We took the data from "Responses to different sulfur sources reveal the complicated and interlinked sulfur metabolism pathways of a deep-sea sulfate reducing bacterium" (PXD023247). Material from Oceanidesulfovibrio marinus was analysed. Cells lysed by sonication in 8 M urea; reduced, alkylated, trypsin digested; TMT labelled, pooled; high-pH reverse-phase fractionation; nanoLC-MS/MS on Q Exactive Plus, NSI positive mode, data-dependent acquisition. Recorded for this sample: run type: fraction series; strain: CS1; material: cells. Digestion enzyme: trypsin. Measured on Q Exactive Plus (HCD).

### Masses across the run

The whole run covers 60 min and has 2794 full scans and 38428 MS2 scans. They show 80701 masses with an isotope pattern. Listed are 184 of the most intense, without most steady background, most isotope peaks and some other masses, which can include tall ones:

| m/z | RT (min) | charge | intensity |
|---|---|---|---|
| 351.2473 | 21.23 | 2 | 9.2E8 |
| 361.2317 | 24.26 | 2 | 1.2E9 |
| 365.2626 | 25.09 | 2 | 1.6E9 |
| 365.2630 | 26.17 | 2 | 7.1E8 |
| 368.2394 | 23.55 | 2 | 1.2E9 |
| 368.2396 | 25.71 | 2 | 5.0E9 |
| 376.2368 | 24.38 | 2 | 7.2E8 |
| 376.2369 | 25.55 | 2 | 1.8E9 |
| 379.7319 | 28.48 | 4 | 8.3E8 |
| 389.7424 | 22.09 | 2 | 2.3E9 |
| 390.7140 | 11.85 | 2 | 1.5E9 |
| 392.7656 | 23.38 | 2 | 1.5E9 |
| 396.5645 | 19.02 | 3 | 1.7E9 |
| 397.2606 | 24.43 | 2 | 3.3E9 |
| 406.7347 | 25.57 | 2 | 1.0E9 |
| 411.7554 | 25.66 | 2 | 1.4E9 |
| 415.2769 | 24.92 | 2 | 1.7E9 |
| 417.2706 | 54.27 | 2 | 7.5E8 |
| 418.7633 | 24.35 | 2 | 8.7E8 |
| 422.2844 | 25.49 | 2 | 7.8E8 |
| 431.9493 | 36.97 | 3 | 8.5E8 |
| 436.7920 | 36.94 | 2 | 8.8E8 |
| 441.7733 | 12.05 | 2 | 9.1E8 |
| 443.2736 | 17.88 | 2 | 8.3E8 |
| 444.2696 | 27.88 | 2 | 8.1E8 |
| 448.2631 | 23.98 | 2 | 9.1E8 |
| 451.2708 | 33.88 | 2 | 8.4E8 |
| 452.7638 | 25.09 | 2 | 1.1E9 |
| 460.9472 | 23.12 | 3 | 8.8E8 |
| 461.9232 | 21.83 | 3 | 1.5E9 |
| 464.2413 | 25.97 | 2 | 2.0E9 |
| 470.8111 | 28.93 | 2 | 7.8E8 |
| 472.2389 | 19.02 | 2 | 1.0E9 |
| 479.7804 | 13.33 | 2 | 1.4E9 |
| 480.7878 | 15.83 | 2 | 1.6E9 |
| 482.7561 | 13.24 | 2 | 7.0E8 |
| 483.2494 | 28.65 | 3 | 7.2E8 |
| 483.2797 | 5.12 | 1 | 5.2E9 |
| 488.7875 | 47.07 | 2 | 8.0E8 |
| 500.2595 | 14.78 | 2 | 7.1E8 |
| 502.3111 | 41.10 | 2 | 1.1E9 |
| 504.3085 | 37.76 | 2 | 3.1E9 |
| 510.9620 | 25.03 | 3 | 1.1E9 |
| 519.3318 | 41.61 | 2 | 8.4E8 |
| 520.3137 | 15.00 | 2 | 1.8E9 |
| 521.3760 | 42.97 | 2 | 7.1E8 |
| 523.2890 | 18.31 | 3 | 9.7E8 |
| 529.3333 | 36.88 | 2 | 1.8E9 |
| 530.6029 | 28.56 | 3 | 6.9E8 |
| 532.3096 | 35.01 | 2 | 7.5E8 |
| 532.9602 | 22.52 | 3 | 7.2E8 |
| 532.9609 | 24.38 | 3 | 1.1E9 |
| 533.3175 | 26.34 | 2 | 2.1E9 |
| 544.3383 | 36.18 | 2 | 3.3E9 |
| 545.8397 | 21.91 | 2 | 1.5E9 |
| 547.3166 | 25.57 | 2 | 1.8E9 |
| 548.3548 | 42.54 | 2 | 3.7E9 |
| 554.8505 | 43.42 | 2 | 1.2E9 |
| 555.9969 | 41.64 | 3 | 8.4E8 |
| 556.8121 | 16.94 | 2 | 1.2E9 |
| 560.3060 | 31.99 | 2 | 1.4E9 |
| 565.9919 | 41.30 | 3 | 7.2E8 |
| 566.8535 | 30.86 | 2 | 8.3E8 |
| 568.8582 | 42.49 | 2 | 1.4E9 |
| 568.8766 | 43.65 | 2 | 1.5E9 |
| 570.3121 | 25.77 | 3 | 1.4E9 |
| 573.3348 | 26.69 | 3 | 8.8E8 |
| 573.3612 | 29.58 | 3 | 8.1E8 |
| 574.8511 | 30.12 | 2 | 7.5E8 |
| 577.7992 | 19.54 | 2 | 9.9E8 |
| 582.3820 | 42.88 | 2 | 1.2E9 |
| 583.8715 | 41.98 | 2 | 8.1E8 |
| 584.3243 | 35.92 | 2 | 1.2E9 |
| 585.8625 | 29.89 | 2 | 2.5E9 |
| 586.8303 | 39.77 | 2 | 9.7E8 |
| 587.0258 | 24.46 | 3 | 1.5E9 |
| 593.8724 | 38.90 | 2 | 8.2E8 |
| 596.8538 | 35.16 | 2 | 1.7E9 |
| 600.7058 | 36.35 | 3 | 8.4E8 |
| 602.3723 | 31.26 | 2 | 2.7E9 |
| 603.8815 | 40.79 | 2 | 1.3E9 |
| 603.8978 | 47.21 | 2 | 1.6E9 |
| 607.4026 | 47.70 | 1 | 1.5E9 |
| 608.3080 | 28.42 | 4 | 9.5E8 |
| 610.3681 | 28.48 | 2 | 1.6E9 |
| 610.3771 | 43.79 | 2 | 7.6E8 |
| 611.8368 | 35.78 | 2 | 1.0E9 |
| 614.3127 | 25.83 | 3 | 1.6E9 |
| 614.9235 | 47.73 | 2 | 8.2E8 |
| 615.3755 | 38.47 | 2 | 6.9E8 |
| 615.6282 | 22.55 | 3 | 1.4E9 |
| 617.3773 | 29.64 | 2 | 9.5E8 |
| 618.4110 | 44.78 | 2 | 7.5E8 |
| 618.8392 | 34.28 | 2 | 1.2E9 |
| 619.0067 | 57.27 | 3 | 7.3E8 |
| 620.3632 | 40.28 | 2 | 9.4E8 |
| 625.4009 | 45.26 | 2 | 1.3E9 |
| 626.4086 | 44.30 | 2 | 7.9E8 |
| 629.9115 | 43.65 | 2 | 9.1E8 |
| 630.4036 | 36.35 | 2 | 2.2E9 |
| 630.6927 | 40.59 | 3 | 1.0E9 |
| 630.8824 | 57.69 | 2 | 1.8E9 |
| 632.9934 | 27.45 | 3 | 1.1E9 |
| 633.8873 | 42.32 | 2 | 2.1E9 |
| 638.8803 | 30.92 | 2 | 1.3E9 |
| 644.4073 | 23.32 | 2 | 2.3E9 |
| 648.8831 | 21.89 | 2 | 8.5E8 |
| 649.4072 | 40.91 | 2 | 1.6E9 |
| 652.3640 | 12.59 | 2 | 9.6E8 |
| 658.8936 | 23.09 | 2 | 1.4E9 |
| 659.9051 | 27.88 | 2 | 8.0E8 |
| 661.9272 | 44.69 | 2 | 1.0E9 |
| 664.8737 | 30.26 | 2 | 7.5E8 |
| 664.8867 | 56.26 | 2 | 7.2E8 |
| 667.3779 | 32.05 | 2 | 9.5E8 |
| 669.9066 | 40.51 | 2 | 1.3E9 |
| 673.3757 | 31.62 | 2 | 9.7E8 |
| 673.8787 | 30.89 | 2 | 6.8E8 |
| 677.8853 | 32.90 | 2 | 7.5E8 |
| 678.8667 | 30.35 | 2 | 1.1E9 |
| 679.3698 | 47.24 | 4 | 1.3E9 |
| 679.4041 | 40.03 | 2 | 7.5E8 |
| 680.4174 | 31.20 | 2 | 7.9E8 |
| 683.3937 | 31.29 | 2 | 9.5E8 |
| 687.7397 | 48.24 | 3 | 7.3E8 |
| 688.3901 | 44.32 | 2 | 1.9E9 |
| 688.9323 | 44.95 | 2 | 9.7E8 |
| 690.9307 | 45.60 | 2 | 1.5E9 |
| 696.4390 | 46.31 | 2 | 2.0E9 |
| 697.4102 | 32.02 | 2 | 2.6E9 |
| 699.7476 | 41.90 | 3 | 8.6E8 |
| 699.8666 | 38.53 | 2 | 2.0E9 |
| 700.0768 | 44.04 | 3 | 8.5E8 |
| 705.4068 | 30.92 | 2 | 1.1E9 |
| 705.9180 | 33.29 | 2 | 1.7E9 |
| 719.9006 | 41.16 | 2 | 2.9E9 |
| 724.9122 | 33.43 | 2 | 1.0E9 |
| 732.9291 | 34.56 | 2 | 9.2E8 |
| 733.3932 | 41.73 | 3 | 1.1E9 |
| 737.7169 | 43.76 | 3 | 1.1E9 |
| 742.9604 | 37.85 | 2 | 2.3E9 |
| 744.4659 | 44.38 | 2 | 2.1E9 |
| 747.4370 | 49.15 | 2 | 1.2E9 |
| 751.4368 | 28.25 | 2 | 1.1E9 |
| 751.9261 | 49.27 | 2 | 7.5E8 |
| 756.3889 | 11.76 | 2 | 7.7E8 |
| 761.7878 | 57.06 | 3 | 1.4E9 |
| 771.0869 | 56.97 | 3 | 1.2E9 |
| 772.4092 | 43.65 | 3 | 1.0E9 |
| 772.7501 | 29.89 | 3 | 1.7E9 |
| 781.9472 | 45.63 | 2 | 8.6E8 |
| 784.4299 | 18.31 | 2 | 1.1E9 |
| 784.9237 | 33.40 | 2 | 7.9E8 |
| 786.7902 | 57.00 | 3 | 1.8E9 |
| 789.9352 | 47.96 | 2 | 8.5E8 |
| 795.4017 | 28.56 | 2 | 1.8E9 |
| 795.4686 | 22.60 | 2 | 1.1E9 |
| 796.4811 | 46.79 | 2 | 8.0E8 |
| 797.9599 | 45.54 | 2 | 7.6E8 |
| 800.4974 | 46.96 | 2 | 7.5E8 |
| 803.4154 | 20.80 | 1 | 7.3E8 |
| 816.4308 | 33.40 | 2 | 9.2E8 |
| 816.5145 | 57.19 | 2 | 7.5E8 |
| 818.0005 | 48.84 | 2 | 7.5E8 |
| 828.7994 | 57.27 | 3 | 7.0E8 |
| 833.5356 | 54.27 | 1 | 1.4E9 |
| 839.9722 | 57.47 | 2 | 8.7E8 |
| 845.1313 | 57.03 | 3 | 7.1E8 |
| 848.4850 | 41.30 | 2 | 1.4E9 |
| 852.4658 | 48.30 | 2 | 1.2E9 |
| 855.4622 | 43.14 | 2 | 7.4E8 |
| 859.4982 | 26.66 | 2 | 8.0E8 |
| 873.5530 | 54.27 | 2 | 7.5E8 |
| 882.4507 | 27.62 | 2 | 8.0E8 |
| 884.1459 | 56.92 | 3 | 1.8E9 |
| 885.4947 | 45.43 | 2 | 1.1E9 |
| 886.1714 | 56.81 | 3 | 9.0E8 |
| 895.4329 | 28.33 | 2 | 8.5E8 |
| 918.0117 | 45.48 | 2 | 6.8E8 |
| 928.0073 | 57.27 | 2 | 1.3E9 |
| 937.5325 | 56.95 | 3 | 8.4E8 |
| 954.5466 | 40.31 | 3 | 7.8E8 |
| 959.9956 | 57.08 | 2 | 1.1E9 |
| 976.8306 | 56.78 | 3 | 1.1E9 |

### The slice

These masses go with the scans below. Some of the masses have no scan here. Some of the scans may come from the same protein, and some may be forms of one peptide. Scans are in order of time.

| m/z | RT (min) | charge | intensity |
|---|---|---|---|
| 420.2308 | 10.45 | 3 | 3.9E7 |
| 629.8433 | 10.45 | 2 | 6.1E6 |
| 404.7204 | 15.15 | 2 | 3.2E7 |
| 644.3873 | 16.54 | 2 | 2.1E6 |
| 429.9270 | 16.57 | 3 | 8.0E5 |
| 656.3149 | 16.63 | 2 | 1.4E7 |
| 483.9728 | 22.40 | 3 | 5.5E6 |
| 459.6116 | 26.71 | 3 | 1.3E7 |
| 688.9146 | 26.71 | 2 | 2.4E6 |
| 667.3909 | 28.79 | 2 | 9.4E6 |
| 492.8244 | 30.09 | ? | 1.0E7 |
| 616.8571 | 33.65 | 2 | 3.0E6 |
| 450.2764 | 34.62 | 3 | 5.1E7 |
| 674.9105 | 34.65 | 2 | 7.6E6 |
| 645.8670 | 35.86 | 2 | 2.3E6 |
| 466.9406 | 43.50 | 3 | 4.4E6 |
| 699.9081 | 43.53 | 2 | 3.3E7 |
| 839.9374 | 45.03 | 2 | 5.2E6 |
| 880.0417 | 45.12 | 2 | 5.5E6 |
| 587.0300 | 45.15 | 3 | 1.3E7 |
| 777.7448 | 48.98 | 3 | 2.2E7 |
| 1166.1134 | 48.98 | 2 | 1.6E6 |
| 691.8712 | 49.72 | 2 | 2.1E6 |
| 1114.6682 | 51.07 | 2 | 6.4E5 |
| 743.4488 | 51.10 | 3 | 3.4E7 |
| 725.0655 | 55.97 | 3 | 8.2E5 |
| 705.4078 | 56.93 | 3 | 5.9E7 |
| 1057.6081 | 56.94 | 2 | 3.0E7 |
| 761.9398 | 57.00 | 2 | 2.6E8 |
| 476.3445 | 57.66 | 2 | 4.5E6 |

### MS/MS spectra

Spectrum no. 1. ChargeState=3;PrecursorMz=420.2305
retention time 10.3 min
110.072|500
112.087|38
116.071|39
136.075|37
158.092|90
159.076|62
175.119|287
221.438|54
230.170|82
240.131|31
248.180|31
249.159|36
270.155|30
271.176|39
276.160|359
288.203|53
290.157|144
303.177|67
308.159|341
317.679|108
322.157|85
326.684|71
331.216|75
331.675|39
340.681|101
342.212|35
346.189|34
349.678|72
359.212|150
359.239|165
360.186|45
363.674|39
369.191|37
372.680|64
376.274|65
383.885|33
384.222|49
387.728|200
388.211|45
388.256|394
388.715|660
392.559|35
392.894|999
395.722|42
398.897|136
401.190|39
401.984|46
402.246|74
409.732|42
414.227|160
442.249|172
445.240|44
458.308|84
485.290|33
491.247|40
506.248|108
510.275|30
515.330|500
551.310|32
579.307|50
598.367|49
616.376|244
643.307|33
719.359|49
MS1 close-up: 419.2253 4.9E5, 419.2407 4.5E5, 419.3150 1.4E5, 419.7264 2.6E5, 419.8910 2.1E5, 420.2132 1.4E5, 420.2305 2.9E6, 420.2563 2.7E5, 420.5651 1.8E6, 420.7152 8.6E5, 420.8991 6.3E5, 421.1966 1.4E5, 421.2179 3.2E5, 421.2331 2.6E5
Ion assignments:
175.119	y1+
288.203	y2+
359.239	y3+
458.308	y4+
515.330	y5+
616.376	y6+
359.212	b1+
506.248	b2+
643.307	b3+
322.157	b3++
372.680	b4++
401.190	b5++
158.092	y1-NH3+
271.176	y2-NH3+
342.212	y3-NH3+
598.367	y6-H2O+
442.249	b2-CH4SO+
579.307	b3-CH4SO+
363.674	b4-H2O++
331.216	a1+
398.897	precursor-CH4SO+++
414.227	precursor-H2O+++
110.072	Imm-H
112.087	Imm-R-NH3
230.170	cleaved tag
Call: [+229.1629]-EM[+15.9949]HTGVAIR
Estimated probability: 0.99
Also possible: none in contention
Source protein: Alpha-ketoacid dehydrogenase subunit beta (E8L03_18795, A0ABX6NJT4)

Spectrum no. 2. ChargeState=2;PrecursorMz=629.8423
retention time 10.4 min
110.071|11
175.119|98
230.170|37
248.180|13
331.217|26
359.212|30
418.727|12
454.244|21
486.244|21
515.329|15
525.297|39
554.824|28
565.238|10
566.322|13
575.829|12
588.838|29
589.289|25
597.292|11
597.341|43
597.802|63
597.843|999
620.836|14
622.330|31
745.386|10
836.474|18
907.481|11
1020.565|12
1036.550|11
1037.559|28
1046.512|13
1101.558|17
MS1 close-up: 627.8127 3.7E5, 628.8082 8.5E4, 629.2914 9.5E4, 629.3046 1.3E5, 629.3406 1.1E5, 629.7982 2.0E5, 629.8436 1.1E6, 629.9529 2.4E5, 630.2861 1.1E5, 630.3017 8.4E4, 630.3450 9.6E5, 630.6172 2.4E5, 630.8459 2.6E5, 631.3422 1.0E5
The same neutral mass as scan 1, at another charge and at about the same time. The peaks in common include that scan's b1+, y1+ and y5+.
Ion assignments:
175.119	y1+
515.329	y5+
359.212	b1+
486.244	b7++
836.474	y8-CH4SO+
907.481	b7-CH4SO+
1020.565	b8-CH4SO+
331.217	a1+
597.843	precursor-CH4SO++
620.836	precursor-H2O++
110.071	Imm-H
230.170	cleaved tag
Call: [+229.1629]-EM[+15.9949]HTGVAIR
Estimated probability: 0.90
Also possible: none in contention
Source protein: Alpha-ketoacid dehydrogenase subunit beta (E8L03_18795, A0ABX6NJT4)

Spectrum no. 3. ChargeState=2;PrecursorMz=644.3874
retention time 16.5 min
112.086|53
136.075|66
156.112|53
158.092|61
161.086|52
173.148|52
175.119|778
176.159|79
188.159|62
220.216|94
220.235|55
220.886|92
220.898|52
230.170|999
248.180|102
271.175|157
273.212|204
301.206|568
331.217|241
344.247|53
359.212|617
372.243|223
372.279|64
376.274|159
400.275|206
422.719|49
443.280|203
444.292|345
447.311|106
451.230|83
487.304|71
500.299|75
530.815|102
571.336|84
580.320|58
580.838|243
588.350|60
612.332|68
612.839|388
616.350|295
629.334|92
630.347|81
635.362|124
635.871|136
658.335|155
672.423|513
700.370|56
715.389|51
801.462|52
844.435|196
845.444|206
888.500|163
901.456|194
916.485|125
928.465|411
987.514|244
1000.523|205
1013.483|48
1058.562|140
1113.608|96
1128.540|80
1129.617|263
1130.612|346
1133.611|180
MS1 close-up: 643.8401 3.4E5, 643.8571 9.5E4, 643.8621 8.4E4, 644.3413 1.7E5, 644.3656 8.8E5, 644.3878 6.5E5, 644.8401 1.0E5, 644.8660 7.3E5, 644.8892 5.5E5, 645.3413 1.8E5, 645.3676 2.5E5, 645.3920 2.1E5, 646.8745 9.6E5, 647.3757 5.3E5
Ion assignments:
376.274	y1+
447.311	y2+
672.423	y4+
801.462	y5+
888.500	y6+
301.206	b1+
400.275	b2+
487.304	b3+
616.350	b4+
273.212	a1+
372.279	a2+
588.350	a4+
635.871	precursor-NH3++
230.170	cleaved tag
Call: [+229.1629]-AVSEPQAK[+229.1629]
Estimated probability: 0.99
Also possible: none in contention
Source protein: Sporulation related domain-containing protein (E8L03_08030, A0ABX6NE49)

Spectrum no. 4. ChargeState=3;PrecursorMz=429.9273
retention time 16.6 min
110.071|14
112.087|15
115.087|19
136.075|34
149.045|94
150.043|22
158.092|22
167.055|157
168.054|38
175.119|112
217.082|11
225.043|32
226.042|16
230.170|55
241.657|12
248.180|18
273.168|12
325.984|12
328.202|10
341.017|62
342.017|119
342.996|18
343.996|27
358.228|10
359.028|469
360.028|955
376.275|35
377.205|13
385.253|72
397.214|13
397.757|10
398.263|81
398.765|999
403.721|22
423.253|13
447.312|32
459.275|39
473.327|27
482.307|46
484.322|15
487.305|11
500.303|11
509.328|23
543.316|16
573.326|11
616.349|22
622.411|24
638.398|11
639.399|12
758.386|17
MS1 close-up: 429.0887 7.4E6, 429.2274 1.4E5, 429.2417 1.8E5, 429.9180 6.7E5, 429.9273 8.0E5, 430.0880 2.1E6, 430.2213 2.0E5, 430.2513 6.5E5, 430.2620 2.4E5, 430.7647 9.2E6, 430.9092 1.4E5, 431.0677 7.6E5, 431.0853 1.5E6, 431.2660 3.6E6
Same neutral mass as scan 3, in a different charge state and at about the same time. Recurring here: that scan's b3+, b4+, y1+ and y2+.
Ion assignments:
376.275	y1+
447.312	y2+
487.305	b3+
616.349	b4+
328.202	y4-NH3++
230.170	cleaved tag
Call: [+229.1629]-AVSEPQAK[+229.1629]
Estimated probability: 0.90
Also possible: none in contention
Source protein: Sporulation related domain-containing protein (E8L03_08030, A0ABX6NE49)

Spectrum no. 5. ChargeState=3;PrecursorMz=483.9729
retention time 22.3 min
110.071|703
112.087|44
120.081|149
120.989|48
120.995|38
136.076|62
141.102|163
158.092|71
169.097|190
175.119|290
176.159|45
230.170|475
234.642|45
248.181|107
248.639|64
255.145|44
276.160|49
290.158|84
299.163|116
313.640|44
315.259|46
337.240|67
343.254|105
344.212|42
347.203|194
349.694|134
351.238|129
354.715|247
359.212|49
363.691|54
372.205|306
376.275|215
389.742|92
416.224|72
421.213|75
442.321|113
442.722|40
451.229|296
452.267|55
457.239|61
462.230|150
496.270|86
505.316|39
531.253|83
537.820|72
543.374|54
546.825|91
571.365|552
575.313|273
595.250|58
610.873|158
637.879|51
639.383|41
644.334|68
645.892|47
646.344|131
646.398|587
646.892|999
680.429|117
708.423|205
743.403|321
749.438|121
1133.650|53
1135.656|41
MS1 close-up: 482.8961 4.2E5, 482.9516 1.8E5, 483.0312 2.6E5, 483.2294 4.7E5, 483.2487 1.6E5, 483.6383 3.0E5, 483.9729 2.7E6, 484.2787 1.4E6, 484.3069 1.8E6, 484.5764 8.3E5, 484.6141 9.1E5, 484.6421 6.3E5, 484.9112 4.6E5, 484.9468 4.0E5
Ion assignments:
376.275	y1+
505.316	y2+
749.438	y4+
344.212	b2+
351.238	b3++
537.820	b6++
120.081	Imm-F
230.170	cleaved tag
Call: [+229.1629]-GGK[+229.1629]PFEK[+229.1629]
Estimated probability: 0.90
Also possible: none in contention
Source protein: succinate dehydrogenase (DQK91_19490, A0A6P1ZEP4)

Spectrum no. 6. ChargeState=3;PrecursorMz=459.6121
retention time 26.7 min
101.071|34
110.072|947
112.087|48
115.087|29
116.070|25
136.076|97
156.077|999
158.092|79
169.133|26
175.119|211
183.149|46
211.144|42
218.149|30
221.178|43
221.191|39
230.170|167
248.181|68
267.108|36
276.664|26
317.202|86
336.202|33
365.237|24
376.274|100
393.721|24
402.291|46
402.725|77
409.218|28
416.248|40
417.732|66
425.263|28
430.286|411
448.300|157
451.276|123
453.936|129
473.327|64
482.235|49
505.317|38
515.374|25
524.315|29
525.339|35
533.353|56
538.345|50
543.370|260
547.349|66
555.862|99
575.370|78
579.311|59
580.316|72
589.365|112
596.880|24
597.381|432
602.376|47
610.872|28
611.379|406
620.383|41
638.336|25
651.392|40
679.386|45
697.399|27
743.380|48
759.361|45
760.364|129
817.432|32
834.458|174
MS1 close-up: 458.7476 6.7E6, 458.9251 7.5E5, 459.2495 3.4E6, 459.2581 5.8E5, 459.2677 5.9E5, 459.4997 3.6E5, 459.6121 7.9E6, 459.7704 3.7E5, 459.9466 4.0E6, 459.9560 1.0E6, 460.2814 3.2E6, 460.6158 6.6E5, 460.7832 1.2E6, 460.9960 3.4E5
Ion assignments:
156.077	y1+
482.235	y4+
638.336	y5+
834.458	y7+
417.732	y7++
317.202	b1+
430.286	b2+
543.370	b3+
448.300	b6++
547.349	b8++
611.379	b9++
267.108	y2-NH3+
817.432	y7-NH3+
409.218	y7-NH3++
538.345	b8-H2O++
602.376	b9-H2O++
402.291	a2+
515.374	a3+
453.936	precursor-NH3+++
183.149	int IP-CO
211.144	int IP
679.386	int PVRPTQ
101.071	Imm-Q
110.072	Imm-H
112.087	Imm-R-NH3
230.170	cleaved tag
Call: [+229.1629]-SLIPVRPTQH
Estimated probability: 0.99
Also possible: none in contention
Source protein: succinate dehydrogenase (DQK91_19490, A0A6P1ZEP4)

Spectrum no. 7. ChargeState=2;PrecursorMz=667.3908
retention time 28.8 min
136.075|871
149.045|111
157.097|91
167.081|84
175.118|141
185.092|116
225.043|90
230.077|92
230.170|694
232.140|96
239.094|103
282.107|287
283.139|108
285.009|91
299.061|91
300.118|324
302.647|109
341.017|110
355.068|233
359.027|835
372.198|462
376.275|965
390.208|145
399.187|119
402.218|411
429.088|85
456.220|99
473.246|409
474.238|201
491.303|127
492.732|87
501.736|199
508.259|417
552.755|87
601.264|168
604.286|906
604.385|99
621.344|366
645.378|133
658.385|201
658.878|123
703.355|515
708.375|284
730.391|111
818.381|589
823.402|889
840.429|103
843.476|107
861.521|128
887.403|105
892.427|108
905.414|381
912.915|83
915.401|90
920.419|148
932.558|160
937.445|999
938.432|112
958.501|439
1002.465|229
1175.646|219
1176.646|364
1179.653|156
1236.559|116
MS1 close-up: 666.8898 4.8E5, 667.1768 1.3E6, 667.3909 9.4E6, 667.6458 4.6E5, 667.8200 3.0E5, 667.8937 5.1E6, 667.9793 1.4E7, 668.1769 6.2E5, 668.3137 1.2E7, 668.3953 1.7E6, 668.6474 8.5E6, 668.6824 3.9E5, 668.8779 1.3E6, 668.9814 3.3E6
Ion assignments:
376.275	y1+
491.303	y2+
604.385	y3+
932.558	y7+
402.218	b2+
730.391	b6+
843.476	b7+
958.501	b8+
658.385	precursor-H2O++
658.878	precursor-NH3++
230.170	cleaved tag
Call: [+229.1629]-GDGGTLLDK[+229.1629]
Estimated probability: 0.98
Also possible: none in contention
Source protein: succinate dehydrogenase (DQK91_19490, A0A6P1ZEP4)

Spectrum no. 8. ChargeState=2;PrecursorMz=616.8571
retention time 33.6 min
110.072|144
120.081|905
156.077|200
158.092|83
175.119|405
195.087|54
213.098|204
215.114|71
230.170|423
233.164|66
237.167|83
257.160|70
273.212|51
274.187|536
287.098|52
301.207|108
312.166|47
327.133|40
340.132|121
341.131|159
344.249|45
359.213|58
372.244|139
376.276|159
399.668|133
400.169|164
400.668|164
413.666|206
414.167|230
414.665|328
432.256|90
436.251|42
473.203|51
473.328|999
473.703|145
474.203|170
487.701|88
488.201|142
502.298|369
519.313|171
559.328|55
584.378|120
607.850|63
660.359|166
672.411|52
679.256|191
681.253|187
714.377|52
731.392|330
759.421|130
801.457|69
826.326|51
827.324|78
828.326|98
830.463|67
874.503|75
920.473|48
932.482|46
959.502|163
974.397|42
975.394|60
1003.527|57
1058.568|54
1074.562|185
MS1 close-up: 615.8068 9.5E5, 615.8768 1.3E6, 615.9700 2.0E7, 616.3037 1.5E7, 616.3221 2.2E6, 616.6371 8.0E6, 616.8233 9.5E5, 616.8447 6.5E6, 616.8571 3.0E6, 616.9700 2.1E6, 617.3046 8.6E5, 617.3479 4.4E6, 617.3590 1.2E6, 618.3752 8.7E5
Ion assignments:
175.119	y1+
432.256	y4+
874.503	y8+
359.213	b1+
559.328	b3+
672.411	b4+
801.457	b5+
158.092	y1-NH3+
215.114	y2-NH3+
607.850	precursor-H2O++
230.170	cleaved tag
Call: [+229.1629]-ETVLESLGR
Estimated probability: 0.90
Also possible: none in contention
Source protein: Alpha-ketoacid dehydrogenase subunit beta (E8L03_18795, A0ABX6NJT4)
Further peaks fit a co-eluting peptide: [+229.1629]-AAFPDVEVR, 2+, precursor 616.84. Ions: y2+ 274.187, b2+ 372.244, y4+ 502.298, b3+ 519.313, y6+ 714.377, b5+ 731.392, b6+ 830.463, y8+ 932.482, b7+ 959.502, b8+ 1058.568

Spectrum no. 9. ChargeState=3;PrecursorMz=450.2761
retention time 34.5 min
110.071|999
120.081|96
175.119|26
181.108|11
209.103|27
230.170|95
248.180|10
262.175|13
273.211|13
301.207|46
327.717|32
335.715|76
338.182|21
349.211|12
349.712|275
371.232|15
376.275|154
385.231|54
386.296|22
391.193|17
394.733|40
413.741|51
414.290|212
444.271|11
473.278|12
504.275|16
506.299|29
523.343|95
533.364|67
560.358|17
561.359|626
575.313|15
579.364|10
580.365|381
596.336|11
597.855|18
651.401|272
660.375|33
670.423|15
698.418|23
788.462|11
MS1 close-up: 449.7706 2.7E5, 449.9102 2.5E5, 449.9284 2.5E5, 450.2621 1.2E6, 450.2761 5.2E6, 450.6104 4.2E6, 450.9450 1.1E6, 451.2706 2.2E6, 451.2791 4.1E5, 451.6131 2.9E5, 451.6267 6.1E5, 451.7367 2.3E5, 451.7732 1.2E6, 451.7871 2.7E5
Ion assignments:
376.275	y1+
523.343	y2+
262.175	y2++
580.365	y3+
651.401	y4+
788.462	y5+
394.733	y5++
301.207	b1+
414.290	b2+
561.359	b3+
698.418	b4+
349.712	b4++
385.231	b5++
413.741	b6++
273.211	a1+
386.296	a2+
533.364	a3+
670.423	a4+
444.271	precursor-H2O+++
181.108	int HA-CO
209.103	int HA
110.071	Imm-H
120.081	Imm-F
230.170	cleaved tag
Call: [+229.1629]-ALFHAGFK[+229.1629]
Estimated probability: 0.99
Also possible: none in contention
Source protein: Uncharacterized protein (E8L03_10545, A0ABX6NGD6)

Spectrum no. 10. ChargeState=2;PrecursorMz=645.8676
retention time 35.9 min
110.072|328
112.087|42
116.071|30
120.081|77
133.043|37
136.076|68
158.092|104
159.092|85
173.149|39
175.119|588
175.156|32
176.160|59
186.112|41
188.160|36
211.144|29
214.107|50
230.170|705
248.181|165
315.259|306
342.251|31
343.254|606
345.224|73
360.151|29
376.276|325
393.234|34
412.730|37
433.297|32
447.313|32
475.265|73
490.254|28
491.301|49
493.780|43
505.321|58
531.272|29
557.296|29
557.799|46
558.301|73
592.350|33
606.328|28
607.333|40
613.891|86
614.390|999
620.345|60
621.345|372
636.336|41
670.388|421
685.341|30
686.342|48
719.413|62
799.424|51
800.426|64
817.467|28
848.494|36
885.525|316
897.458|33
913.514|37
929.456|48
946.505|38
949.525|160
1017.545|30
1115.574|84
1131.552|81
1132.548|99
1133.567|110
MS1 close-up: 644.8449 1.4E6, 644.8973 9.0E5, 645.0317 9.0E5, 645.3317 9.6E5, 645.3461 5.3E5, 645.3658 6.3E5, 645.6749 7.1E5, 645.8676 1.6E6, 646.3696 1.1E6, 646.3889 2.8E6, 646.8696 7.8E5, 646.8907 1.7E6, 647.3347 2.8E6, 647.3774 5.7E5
Ion assignments:
175.119	y1+
345.224	y3+
670.388	y6+
343.254	b1+
621.345	b3+
817.467	b5+
946.505	b6+
1017.545	b7+
158.092	y1-NH3+
315.259	a1+
112.087	Imm-R-NH3
136.076	Imm-Y
230.170	cleaved tag
Call: [+229.1629]-LYDPVEAVR
Estimated probability: 0.99
Also possible: none in contention
Source protein: Tetratricopeptide repeat protein (E8L03_07180, A0ABX6NDP3)

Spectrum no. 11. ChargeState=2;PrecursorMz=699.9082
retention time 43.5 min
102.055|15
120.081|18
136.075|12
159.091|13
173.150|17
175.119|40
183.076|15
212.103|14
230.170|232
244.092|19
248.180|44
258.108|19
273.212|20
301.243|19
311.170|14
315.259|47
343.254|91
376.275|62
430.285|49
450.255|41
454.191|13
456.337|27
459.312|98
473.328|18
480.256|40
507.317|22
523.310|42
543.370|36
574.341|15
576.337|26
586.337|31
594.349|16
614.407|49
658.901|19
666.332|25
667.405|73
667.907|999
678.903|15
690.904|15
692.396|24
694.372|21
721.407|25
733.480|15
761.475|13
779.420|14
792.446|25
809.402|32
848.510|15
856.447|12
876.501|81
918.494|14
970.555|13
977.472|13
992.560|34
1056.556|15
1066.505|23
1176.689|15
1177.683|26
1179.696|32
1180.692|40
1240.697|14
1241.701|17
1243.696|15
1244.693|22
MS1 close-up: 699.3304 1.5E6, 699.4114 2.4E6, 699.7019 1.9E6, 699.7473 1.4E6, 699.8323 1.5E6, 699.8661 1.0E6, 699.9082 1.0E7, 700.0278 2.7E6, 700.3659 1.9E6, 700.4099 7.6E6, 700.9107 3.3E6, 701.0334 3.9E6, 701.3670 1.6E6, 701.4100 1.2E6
Ion assignments:
376.275	y1+
523.310	y2+
856.447	y5+
1056.556	y7+
343.254	b1+
430.285	b2+
543.370	b3+
614.407	b4+
761.475	b5+
876.501	b6+
459.312	y2-CH4SO+
574.341	y3-CH4SO+
721.407	y4-CH4SO+
792.446	y5-CH4SO+
992.560	y7-CH4SO+
315.259	a1+
733.480	a5+
848.510	a6+
667.907	precursor-CH4SO++
690.904	precursor-H2O++
120.081	Imm-F
230.170	cleaved tag
Call: [+229.1629]-LSLAFDM[+15.9949]K[+229.1629]
Estimated probability: 0.99
Also possible: none in contention
Source protein: Uncharacterized protein (E8L03_10545, A0ABX6NGD6)

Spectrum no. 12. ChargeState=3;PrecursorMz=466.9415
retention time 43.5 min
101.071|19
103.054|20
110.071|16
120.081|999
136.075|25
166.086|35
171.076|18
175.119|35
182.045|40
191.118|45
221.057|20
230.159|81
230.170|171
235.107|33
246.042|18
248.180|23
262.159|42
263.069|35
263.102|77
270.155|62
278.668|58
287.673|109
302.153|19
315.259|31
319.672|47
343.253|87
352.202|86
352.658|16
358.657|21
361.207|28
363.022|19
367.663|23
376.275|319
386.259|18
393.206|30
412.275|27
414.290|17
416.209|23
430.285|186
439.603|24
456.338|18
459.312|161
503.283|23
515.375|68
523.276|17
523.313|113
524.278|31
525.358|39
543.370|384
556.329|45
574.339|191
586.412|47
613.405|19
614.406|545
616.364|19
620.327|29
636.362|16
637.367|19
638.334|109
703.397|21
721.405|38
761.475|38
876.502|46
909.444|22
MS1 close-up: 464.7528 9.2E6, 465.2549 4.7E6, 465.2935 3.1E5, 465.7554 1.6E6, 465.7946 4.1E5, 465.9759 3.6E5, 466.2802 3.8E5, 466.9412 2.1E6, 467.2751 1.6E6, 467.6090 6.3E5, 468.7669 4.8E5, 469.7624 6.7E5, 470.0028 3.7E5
The same neutral mass as scan 11, in a different charge state and at about the same time. Recurring here: scan 11's b1+, b2+, b3+, b4+, b5+, b6+, y1+ and y2+.
Ion assignments:
376.275	y1+
523.313	y2+
262.159	y2++
638.334	y3+
319.672	y3++
393.206	y4++
343.253	b1+
430.285	b2+
543.370	b3+
614.406	b4+
761.475	b5+
876.502	b6+
459.312	y2-CH4SO+
230.159	y2-CH4SO++
574.339	y3-CH4SO+
620.327	y3-H2O+
287.673	y3-CH4SO++
721.405	y4-CH4SO+
361.207	y4-CH4SO++
412.275	b2-H2O+
525.358	b3-H2O+
315.259	a1+
515.375	a3+
586.412	a4+
235.107	int FD-CO
263.069	int DM[+15.9949]
263.102	int FD
120.081	Imm-F
230.170	cleaved tag
Call: [+229.1629]-LSLAFDM[+15.9949]K[+229.1629]
Estimated probability: 0.99
Also possible: none in contention
Source protein: Uncharacterized protein (E8L03_10545, A0ABX6NGD6)

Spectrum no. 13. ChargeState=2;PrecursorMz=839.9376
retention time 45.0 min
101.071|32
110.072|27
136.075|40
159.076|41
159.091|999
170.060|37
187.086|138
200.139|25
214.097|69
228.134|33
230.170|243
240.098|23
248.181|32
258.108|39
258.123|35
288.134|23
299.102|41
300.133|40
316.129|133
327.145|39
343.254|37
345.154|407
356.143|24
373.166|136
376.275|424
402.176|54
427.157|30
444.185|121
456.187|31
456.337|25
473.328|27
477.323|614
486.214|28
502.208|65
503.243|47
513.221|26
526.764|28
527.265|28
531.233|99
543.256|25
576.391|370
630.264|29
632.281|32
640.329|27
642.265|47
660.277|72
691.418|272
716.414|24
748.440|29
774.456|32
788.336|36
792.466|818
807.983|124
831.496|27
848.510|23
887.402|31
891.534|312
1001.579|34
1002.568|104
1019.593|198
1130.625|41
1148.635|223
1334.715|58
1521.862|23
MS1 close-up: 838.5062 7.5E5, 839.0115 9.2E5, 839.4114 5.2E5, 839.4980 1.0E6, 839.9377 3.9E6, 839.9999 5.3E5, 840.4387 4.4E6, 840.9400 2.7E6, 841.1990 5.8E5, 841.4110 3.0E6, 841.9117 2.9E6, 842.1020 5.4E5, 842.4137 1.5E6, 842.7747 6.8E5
Ion assignments:
376.275	y1+
477.323	y2+
576.391	y3+
691.418	y4+
792.466	y5+
891.534	y6+
1019.593	y7+
1148.635	y8+
1334.715	y9+
159.076	b2+
345.154	b3+
531.233	b4+
660.277	b5+
788.336	b6+
887.402	b7+
774.456	y5-H2O+
1001.579	y7-H2O+
1002.568	y7-NH3+
1130.625	y8-H2O+
327.145	b3-H2O+
513.221	b4-H2O+
642.265	b5-H2O+
503.243	a4+
632.281	a5+
200.139	int QV-CO
228.134	int QV
240.098	int EQ-H2O
258.108	int EQ
258.123	int AW
288.134	int WE-CO
316.129	int WE
373.166	int WW
444.185	int WEQ
502.208	int WWE
543.256	int WEQV
630.264	int WWEQ
101.071	Imm-Q
159.091	Imm-W
230.170	cleaved tag
Call: SAWWEQVTDVTK[+229.1629]
Estimated probability: 0.99
Also possible: none in contention
Source protein: Uncharacterized protein (E8L03_10545, A0ABX6NGD6)

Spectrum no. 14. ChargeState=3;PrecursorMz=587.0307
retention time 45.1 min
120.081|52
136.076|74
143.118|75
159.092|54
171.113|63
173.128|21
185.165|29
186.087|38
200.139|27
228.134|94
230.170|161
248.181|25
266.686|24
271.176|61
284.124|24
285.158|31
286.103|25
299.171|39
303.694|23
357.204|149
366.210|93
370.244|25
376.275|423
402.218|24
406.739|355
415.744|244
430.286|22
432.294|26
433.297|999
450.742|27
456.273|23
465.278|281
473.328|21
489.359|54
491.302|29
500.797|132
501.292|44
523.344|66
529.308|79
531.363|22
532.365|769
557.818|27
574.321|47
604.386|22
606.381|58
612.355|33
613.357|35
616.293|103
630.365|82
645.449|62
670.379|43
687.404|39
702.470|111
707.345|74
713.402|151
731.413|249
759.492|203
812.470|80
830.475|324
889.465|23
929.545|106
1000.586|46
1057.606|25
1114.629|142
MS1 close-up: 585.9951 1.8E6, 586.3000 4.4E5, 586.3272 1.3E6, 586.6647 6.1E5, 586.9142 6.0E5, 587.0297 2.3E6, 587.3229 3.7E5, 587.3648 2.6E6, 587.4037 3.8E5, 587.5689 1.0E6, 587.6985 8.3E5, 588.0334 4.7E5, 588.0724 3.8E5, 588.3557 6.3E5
Ion assignments:
376.275	y1+
433.297	y2+
532.365	y3+
266.686	y3++
645.449	y4+
702.470	y5+
759.492	y6+
430.286	b2+
630.365	b4+
731.413	b5+
830.475	b6+
929.545	b7+
1000.586	b8+
1057.606	b9+
1114.629	b10+
612.355	b4-H2O+
713.402	b5-H2O+
812.470	b6-H2O+
473.328	a3+
143.118	int VA-CO
171.113	int VA
186.087	int AGG
228.134	int VAG
285.158	int VAGG
299.171	int AGGI
230.170	cleaved tag
Call: [+229.1629]-SLAETVVAGGIVGK[+229.1629]
Estimated probability: 0.99
Also possible: none in contention
Source protein: succinate dehydrogenase (DQK91_19490, A0A6P1ZEP4)

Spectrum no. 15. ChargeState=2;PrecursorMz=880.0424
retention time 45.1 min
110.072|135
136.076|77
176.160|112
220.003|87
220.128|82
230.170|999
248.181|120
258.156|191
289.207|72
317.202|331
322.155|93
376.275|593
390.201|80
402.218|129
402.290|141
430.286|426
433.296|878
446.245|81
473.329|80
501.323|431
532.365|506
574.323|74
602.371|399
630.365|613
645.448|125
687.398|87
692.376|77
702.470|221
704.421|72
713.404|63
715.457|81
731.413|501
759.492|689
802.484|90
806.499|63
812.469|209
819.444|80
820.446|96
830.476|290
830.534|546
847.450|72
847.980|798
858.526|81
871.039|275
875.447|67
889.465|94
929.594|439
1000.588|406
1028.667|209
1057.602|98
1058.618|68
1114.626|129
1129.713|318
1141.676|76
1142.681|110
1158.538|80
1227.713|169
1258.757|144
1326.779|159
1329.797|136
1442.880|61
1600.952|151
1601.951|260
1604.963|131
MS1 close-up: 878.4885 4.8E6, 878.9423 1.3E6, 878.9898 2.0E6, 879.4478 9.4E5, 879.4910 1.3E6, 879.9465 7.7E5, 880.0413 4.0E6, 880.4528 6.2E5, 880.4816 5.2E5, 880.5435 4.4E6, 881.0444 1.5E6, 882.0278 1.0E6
The same neutral mass as scan 14, at another charge and at about the same time. The peaks in common include scan 14's b9+, b10+, y1+, y2+, y3+, y4+, y5+ and y6+.
Ion assignments:
376.275	y1+
433.296	y2+
532.365	y3+
645.448	y4+
702.470	y5+
759.492	y6+
830.534	y7+
929.594	y8+
1028.667	y9+
1129.713	y10+
1258.757	y11+
1329.797	y12+
1442.880	y13+
317.202	b1+
430.286	b2+
501.323	b3+
630.365	b4+
731.413	b5+
830.476	b6+
1000.588	b8+
1057.602	b9+
1114.626	b10+
1227.713	b11+
1326.779	b12+
713.404	b5-H2O+
812.469	b6-H2O+
289.207	a1+
402.290	a2+
473.329	a3+
602.371	a4+
802.484	a6+
871.039	precursor-H2O++
230.170	cleaved tag
Call: [+229.1629]-SLAETVVAGGIVGK[+229.1629]
Estimated probability: 0.99
Also possible: none in contention
Source protein: succinate dehydrogenase (DQK91_19490, A0A6P1ZEP4)

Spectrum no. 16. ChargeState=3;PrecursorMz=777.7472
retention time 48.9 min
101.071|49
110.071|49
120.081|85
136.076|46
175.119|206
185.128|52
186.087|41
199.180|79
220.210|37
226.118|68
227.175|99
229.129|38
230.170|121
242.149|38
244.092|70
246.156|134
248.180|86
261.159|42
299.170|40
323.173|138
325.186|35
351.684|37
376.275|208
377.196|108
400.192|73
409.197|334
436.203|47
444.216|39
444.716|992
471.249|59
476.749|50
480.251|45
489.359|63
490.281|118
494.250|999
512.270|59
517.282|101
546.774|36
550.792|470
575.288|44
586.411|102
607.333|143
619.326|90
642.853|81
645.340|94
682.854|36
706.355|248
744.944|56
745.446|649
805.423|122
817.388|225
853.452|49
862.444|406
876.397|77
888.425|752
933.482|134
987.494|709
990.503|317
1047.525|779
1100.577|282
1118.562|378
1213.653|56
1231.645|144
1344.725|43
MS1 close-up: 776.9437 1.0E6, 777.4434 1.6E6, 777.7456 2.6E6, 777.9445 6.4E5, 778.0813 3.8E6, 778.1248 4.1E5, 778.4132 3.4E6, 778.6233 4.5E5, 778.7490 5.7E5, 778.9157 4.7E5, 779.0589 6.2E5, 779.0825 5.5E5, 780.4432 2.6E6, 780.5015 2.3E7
Ion assignments:
175.119	y1+
246.156	y2+
377.196	y3+
490.281	y4+
619.326	y5+
706.355	y6+
805.423	y7+
862.444	y8+
933.482	y9+
990.503	y10+
1047.525	y11+
1118.562	y12+
1231.645	y13+
1344.725	y14+
517.282	b3+
645.340	b4+
817.388	b6+
888.425	b7+
987.494	b8+
1100.577	b9+
1213.653	b10+
229.129	y2-NH3+
185.128	int LA
186.087	int QG
199.180	int LL-CO
227.175	int LL
242.149	int LAG
244.092	int GDA
299.170	int LAGG
101.071	Imm-Q
230.170	cleaved tag
Call: [+229.1629]-ESAQGDAVLLAGGAGVSELMAR
Estimated probability: 0.99
Also possible: none in contention
Source protein: Alpha-1,4-glucan:maltose-1-phosphate maltosyltransferase (glgE, A0ABX6NFE2)

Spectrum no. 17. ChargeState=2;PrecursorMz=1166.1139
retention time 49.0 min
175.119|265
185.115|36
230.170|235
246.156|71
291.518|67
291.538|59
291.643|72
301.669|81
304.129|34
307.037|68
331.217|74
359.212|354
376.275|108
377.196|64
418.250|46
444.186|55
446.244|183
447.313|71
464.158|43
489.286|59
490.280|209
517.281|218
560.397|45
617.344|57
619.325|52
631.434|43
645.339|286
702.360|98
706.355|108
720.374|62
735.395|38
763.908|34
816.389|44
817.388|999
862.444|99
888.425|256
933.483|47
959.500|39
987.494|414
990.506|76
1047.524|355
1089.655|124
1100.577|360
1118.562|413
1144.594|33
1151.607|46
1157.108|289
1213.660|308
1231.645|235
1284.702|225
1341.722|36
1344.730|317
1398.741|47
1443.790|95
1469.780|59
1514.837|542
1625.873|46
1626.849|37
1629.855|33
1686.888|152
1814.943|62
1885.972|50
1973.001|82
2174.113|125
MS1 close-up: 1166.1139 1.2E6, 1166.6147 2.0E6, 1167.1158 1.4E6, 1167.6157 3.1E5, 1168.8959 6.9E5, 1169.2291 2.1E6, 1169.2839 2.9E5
The same neutral mass as scan 16, at another charge and at about the same time. The peaks in common include that scan's y6+, y8+, y9+, y10+, y11+, y12+, y13+ and y14+.
Ion assignments:
175.119	y1+
246.156	y2+
377.196	y3+
490.280	y4+
619.325	y5+
706.355	y6+
862.444	y8+
933.483	y9+
990.506	y10+
1047.524	y11+
1118.562	y12+
1231.645	y13+
1344.730	y14+
1443.790	y15+
1514.837	y16+
1629.855	y17+
1686.888	y18+
1814.943	y19+
1885.972	y20+
1973.001	y21+
359.212	b1+
446.244	b2+
517.281	b3+
645.339	b4+
702.360	b5+
817.388	b6+
888.425	b7+
987.494	b8+
1100.577	b9+
1213.660	b10+
1284.702	b11+
1341.722	b12+
1398.741	b13+
1469.780	b14+
1625.873	b16+
331.217	a1+
418.250	a2+
489.286	a3+
617.344	a4+
959.500	a8+
1157.108	precursor-H2O++
230.170	cleaved tag
Call: [+229.1629]-ESAQGDAVLLAGGAGVSELMAR
Estimated probability: 0.99
Also possible: none in contention
Source protein: Alpha-1,4-glucan:maltose-1-phosphate maltosyltransferase (glgE, A0ABX6NFE2)

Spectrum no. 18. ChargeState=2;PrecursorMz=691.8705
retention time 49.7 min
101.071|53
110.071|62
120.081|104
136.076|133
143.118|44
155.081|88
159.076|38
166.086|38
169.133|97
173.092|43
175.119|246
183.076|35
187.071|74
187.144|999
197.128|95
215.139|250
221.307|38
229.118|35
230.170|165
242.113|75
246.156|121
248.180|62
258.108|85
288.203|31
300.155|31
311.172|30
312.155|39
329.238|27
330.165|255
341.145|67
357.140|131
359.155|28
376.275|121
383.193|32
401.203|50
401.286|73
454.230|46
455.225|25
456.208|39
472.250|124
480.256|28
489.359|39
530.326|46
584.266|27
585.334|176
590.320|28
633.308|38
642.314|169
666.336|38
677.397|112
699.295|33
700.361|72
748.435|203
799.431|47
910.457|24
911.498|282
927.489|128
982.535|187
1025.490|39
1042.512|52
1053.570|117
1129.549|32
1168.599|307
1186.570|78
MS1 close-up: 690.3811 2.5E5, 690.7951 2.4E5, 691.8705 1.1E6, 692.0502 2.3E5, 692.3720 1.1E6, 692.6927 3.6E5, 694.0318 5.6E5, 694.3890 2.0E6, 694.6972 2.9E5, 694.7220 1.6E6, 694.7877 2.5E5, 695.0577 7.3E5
Ion assignments:
175.119	y1+
288.203	y2+
401.286	y3+
530.326	y4+
677.397	y5+
748.435	y6+
911.498	y7+
982.535	y8+
1053.570	y9+
1168.599	y10+
215.139	b2+
330.165	b3+
401.203	b4+
197.128	b2-H2O+
312.155	b3-H2O+
383.193	b4-H2O+
454.230	b5-H2O+
187.144	a2+
159.076	int DA-CO
187.071	int DA
229.118	int LD
258.108	int DAA
300.155	int LDA
120.081	Imm-F
136.076	Imm-Y
Call: TLDAAYAFELIR
Estimated probability: 0.99
Also possible: none in contention
Source protein: Uncharacterized protein (E8L03_10545, A0ABX6NGD6)

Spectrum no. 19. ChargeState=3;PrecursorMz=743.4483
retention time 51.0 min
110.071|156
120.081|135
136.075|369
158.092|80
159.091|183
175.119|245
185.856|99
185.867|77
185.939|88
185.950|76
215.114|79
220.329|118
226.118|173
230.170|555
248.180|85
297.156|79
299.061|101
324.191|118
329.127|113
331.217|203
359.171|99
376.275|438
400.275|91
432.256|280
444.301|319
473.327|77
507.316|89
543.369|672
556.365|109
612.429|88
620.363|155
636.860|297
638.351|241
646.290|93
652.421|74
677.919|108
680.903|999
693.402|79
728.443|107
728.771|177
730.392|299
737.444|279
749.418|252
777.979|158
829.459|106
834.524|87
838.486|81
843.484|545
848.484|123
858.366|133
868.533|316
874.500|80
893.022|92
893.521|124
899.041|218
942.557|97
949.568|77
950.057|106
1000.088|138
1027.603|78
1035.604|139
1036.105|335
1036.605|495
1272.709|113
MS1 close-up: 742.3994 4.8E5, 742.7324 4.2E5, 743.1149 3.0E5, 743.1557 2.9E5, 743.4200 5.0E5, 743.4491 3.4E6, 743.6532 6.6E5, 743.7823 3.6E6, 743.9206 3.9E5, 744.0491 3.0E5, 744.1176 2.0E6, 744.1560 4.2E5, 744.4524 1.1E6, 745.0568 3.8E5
Relative to scan 8, the neutral mass is about 995.62 Da heavier. The peaks in common include that scan's y1+, y4+ and y8+.
Ion assignments:
175.119	y1+
432.256	y4+
874.500	y8+
680.903	y10++
843.484	y13++
893.022	y14++
949.568	y15++
331.217	b1+
444.301	b2+
543.369	b3+
868.533	b6+
677.919	b8++
728.443	b9++
777.979	b10++
834.524	b11++
899.041	b12++
942.557	b13++
1027.603	b15++
158.092	y1-NH3+
215.114	y2-NH3+
737.444	precursor-H2O+++
230.170	cleaved tag
893.521	y14++ iso1
Call: [+229.1629]-TLVPLDK[+229.1629]ETVLESLGR
Estimated probability: 0.99
Also possible: none in contention
Source protein: Alpha-ketoacid dehydrogenase subunit beta (E8L03_18795, A0ABX6NJT4)

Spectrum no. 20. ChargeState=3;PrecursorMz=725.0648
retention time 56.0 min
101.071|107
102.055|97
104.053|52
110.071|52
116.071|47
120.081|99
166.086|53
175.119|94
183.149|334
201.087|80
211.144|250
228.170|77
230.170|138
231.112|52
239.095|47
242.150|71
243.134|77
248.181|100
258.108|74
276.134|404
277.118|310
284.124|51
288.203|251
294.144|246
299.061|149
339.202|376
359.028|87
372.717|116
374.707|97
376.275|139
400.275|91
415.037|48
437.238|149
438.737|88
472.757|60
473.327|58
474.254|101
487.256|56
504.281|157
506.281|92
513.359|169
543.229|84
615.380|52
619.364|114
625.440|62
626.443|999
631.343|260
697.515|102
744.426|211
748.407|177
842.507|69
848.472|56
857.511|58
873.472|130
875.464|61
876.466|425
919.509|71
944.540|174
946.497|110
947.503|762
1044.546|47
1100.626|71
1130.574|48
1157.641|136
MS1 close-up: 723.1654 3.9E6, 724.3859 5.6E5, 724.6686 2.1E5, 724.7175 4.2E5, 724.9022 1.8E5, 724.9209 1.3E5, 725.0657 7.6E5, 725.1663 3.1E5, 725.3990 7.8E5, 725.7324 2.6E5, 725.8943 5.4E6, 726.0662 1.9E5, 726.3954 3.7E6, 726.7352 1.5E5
Ion assignments:
175.119	y1+
288.203	y2+
615.380	y5+
372.717	y6++
857.511	y7+
944.540	y8+
1100.626	y10+
631.343	b5+
744.426	b6+
873.472	b7+
1130.574	b10+
102.055	Imm-E
104.053	Imm-M
230.170	cleaved tag
Call: [+229.1629]-AAAGMLEAEGVSLEVIDLR
Estimated probability: 0.99
Also possible: none in contention
Source protein: Alpha-ketoacid dehydrogenase subunit beta (E8L03_18795, A0ABX6NJT4)

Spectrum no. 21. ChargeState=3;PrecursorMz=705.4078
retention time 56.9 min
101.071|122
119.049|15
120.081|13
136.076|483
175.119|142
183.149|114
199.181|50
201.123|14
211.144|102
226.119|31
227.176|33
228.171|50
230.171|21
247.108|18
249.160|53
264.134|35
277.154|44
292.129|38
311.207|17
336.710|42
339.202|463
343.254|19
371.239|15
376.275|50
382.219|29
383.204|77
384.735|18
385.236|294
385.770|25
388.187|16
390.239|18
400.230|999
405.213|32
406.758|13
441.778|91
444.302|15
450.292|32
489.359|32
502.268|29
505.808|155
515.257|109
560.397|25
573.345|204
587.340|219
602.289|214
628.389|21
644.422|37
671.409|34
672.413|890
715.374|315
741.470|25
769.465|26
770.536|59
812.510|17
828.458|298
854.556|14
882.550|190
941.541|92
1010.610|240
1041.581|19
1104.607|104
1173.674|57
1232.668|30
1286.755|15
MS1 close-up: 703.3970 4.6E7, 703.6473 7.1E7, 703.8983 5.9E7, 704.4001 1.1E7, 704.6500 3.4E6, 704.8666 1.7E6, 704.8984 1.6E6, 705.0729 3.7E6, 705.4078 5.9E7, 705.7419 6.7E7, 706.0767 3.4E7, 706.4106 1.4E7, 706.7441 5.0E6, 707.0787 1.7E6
Ion assignments:
175.119	y1+
400.230	y3+
515.257	y4+
602.289	y5+
715.374	y6+
828.458	y7+
941.541	y8+
1104.607	y9+
1232.668	y10+
343.254	b1+
444.302	b2+
573.345	b3+
672.413	b4+
769.465	b5+
882.550	b6+
1010.610	b7+
1173.674	b8+
1286.755	b9+
382.219	y3-H2O+
383.204	y3-NH3+
644.422	a4+
741.470	a5+
854.556	a6+
183.149	int PI-CO
199.181	int LL-CO
201.123	int IS
211.144	int PI
226.119	int PQ
227.176	int LL
249.160	int YL-CO
264.134	int QY-CO
277.154	int YL
292.129	int QY
339.202	int PIQ
390.239	int YLL
405.213	int IQY
502.268	int PIQY
101.071	Imm-Q
136.076	Imm-Y
230.171	cleaved tag
Call: [+229.1629]-LTEVPIQYLLISDPQR
Estimated probability: 0.99
Also possible: none in contention
Source protein: Sporulation related domain-containing protein (E8L03_08030, A0ABX6NE49)

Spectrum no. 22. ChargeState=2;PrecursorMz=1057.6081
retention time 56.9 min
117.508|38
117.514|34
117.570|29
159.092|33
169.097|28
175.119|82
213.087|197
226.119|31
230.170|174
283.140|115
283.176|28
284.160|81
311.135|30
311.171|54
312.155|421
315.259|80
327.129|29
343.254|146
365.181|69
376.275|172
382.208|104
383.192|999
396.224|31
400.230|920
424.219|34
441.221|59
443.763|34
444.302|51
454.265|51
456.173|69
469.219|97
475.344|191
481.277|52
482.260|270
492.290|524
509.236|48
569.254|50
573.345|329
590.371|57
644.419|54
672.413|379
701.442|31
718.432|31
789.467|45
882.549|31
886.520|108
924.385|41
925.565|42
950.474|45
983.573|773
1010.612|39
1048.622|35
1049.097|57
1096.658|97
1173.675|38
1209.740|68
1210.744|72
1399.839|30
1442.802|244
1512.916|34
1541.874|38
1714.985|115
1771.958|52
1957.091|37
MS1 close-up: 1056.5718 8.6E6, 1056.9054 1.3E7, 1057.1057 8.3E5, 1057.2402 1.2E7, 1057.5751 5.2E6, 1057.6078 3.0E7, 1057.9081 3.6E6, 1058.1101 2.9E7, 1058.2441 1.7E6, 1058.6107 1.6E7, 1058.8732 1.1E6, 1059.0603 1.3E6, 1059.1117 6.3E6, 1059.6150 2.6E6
Same neutral mass as scan 21, at another charge and at about the same time. The peaks in common include that scan's b2+, b3+, b4+, b6+, b7+, b8+, y1+ and y3+.
Ion assignments:
175.119	y1+
400.230	y3+
1442.802	y12+
1541.874	y13+
1771.958	y15+
343.254	b1+
444.302	b2+
573.345	b3+
672.413	b4+
882.549	b6+
1010.612	b7+
1173.675	b8+
1399.839	b10+
1512.916	b11+
1714.985	b13+
315.259	a1+
644.419	a4+
1049.097	precursor-NH3++
230.170	cleaved tag
Call: [+229.1629]-LTEVPIQYLLISDPQR
Estimated probability: 0.99
Also possible: none in contention
Source protein: Sporulation related domain-containing protein (E8L03_08030, A0ABX6NE49)

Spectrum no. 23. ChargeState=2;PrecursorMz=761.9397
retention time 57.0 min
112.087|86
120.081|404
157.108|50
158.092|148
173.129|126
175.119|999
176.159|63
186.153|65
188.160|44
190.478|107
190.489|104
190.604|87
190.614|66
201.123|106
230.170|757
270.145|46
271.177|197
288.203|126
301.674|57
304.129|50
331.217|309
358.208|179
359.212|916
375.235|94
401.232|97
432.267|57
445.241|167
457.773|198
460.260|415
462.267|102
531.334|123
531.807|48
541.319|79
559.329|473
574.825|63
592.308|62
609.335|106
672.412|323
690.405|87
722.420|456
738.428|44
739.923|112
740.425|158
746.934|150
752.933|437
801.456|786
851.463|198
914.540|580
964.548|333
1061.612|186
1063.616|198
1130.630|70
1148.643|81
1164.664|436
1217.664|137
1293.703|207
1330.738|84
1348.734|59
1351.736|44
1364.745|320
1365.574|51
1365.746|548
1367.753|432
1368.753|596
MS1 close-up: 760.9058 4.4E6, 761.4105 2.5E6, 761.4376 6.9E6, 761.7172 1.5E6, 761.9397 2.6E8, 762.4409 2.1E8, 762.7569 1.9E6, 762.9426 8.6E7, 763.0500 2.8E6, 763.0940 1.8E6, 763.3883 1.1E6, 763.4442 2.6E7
Ion assignments:
175.119	y1+
288.203	y2+
375.235	y3+
462.267	y4+
609.335	y5+
722.420	y6+
851.463	y7+
964.548	y8+
1063.616	y9+
1164.664	y10+
359.212	b1+
460.260	b2+
559.329	b3+
672.412	b4+
801.456	b5+
914.540	b6+
1061.612	b7+
1148.643	b8+
157.108	y1-H2O+
158.092	y1-NH3+
271.177	y2-NH3+
358.208	y3-NH3+
445.241	y4-NH3+
592.308	y5-NH3+
541.319	b3-H2O+
1130.630	b8-H2O+
1217.664	b9-H2O+
1330.738	b10-H2O+
331.217	a1+
432.267	a2+
531.334	a3+
752.933	precursor-H2O++
173.129	int TV-CO
201.123	int TV
112.087	Imm-R-NH3
120.081	Imm-F
230.170	cleaved tag
Call: [+229.1629]-ETVIELFSSLR
Estimated probability: 0.99
Also possible: none in contention
Source protein: Uncharacterized protein (E8L03_10545, A0ABX6NGD6)

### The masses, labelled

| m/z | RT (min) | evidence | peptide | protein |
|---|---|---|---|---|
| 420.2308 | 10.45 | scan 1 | [+229.1629]-EM[+15.9949]HTGVAIR | Alpha-ketoacid dehydrogenase subunit beta (A0ABX6NJT4) |
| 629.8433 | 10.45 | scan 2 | [+229.1629]-EM[+15.9949]HTGVAIR | Alpha-ketoacid dehydrogenase subunit beta (A0ABX6NJT4) |
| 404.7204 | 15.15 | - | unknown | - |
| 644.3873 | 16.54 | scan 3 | [+229.1629]-AVSEPQAK[+229.1629] | Sporulation related domain-containing protein (A0ABX6NE49) |
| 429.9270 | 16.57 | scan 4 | [+229.1629]-AVSEPQAK[+229.1629] | Sporulation related domain-containing protein (A0ABX6NE49) |
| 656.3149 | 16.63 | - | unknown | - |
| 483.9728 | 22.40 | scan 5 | [+229.1629]-GGK[+229.1629]PFEK[+229.1629] | succinate dehydrogenase (A0A6P1ZEP4) |
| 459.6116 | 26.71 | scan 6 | [+229.1629]-SLIPVRPTQH | succinate dehydrogenase (A0A6P1ZEP4) |
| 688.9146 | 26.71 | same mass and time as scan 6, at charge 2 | [+229.1629]-SLIPVRPTQH | succinate dehydrogenase (A0A6P1ZEP4) |
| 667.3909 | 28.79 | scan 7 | [+229.1629]-GDGGTLLDK[+229.1629] | succinate dehydrogenase (A0A6P1ZEP4) |
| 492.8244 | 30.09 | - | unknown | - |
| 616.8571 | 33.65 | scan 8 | [+229.1629]-ETVLESLGR | Alpha-ketoacid dehydrogenase subunit beta (A0ABX6NJT4) |
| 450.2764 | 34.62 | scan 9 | [+229.1629]-ALFHAGFK[+229.1629] | Uncharacterized protein (A0ABX6NGD6) |
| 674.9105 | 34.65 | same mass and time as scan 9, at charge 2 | [+229.1629]-ALFHAGFK[+229.1629] | Uncharacterized protein (A0ABX6NGD6) |
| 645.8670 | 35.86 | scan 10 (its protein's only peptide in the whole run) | [+229.1629]-LYDPVEAVR | Tetratricopeptide repeat protein (A0ABX6NDP3) (rests on one peptide) |
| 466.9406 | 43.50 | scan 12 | [+229.1629]-LSLAFDM[+15.9949]K[+229.1629] | Uncharacterized protein (A0ABX6NGD6) |
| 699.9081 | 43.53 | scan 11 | [+229.1629]-LSLAFDM[+15.9949]K[+229.1629] | Uncharacterized protein (A0ABX6NGD6) |
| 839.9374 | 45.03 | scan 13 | SAWWEQVTDVTK[+229.1629] | Uncharacterized protein (A0ABX6NGD6) |
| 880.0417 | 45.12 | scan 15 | [+229.1629]-SLAETVVAGGIVGK[+229.1629] | succinate dehydrogenase (A0A6P1ZEP4) |
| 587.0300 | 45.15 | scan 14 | [+229.1629]-SLAETVVAGGIVGK[+229.1629] | succinate dehydrogenase (A0A6P1ZEP4) |
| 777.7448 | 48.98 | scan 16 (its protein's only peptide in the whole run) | [+229.1629]-ESAQGDAVLLAGGAGVSELMAR | glgE (rests on one peptide) |
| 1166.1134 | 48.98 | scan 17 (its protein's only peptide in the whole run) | [+229.1629]-ESAQGDAVLLAGGAGVSELMAR | glgE (rests on one peptide) |
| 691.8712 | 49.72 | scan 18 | TLDAAYAFELIR | Uncharacterized protein (A0ABX6NGD6) |
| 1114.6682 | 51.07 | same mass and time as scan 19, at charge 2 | [+229.1629]-TLVPLDK[+229.1629]ETVLESLGR | Alpha-ketoacid dehydrogenase subunit beta (A0ABX6NJT4) |
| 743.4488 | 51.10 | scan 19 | [+229.1629]-TLVPLDK[+229.1629]ETVLESLGR | Alpha-ketoacid dehydrogenase subunit beta (A0ABX6NJT4) |
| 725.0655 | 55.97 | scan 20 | [+229.1629]-AAAGMLEAEGVSLEVIDLR | Alpha-ketoacid dehydrogenase subunit beta (A0ABX6NJT4) |
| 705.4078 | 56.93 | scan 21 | [+229.1629]-LTEVPIQYLLISDPQR | Sporulation related domain-containing protein (A0ABX6NE49) |
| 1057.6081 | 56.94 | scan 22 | [+229.1629]-LTEVPIQYLLISDPQR | Sporulation related domain-containing protein (A0ABX6NE49) |
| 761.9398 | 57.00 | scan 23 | [+229.1629]-ETVIELFSSLR | Uncharacterized protein (A0ABX6NGD6) |
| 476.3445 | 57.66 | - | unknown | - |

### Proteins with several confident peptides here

- Scans 1, 2, 8, 19 and 20: 4 peptides of Alpha-ketoacid dehydrogenase subunit beta (E8L03_18795, A0ABX6NJT4). These scans cover residues 3-11 and 219-253 of its 324 residues.
- Scans 3, 4, 21 and 22: 2 peptides of Sporulation related domain-containing protein (E8L03_08030, A0ABX6NE49). These scans cover residues 302-309 and 379-394 of its 418 residues.
- Scans 5, 6, 7, 14 and 15: 4 peptides of succinate dehydrogenase (DQK91_19490, A0A6P1ZEP4). These scans cover residues 120-126, 274-282, 360-369 and 410-423 of its 612 residues.
- Scans 9, 11, 12, 13, 18 and 23: 5 peptides of Uncharacterized protein (E8L03_10545, A0ABX6NGD6). These scans cover residues 95-105, 127-134, 165-184 and 367-378 of its 387 residues.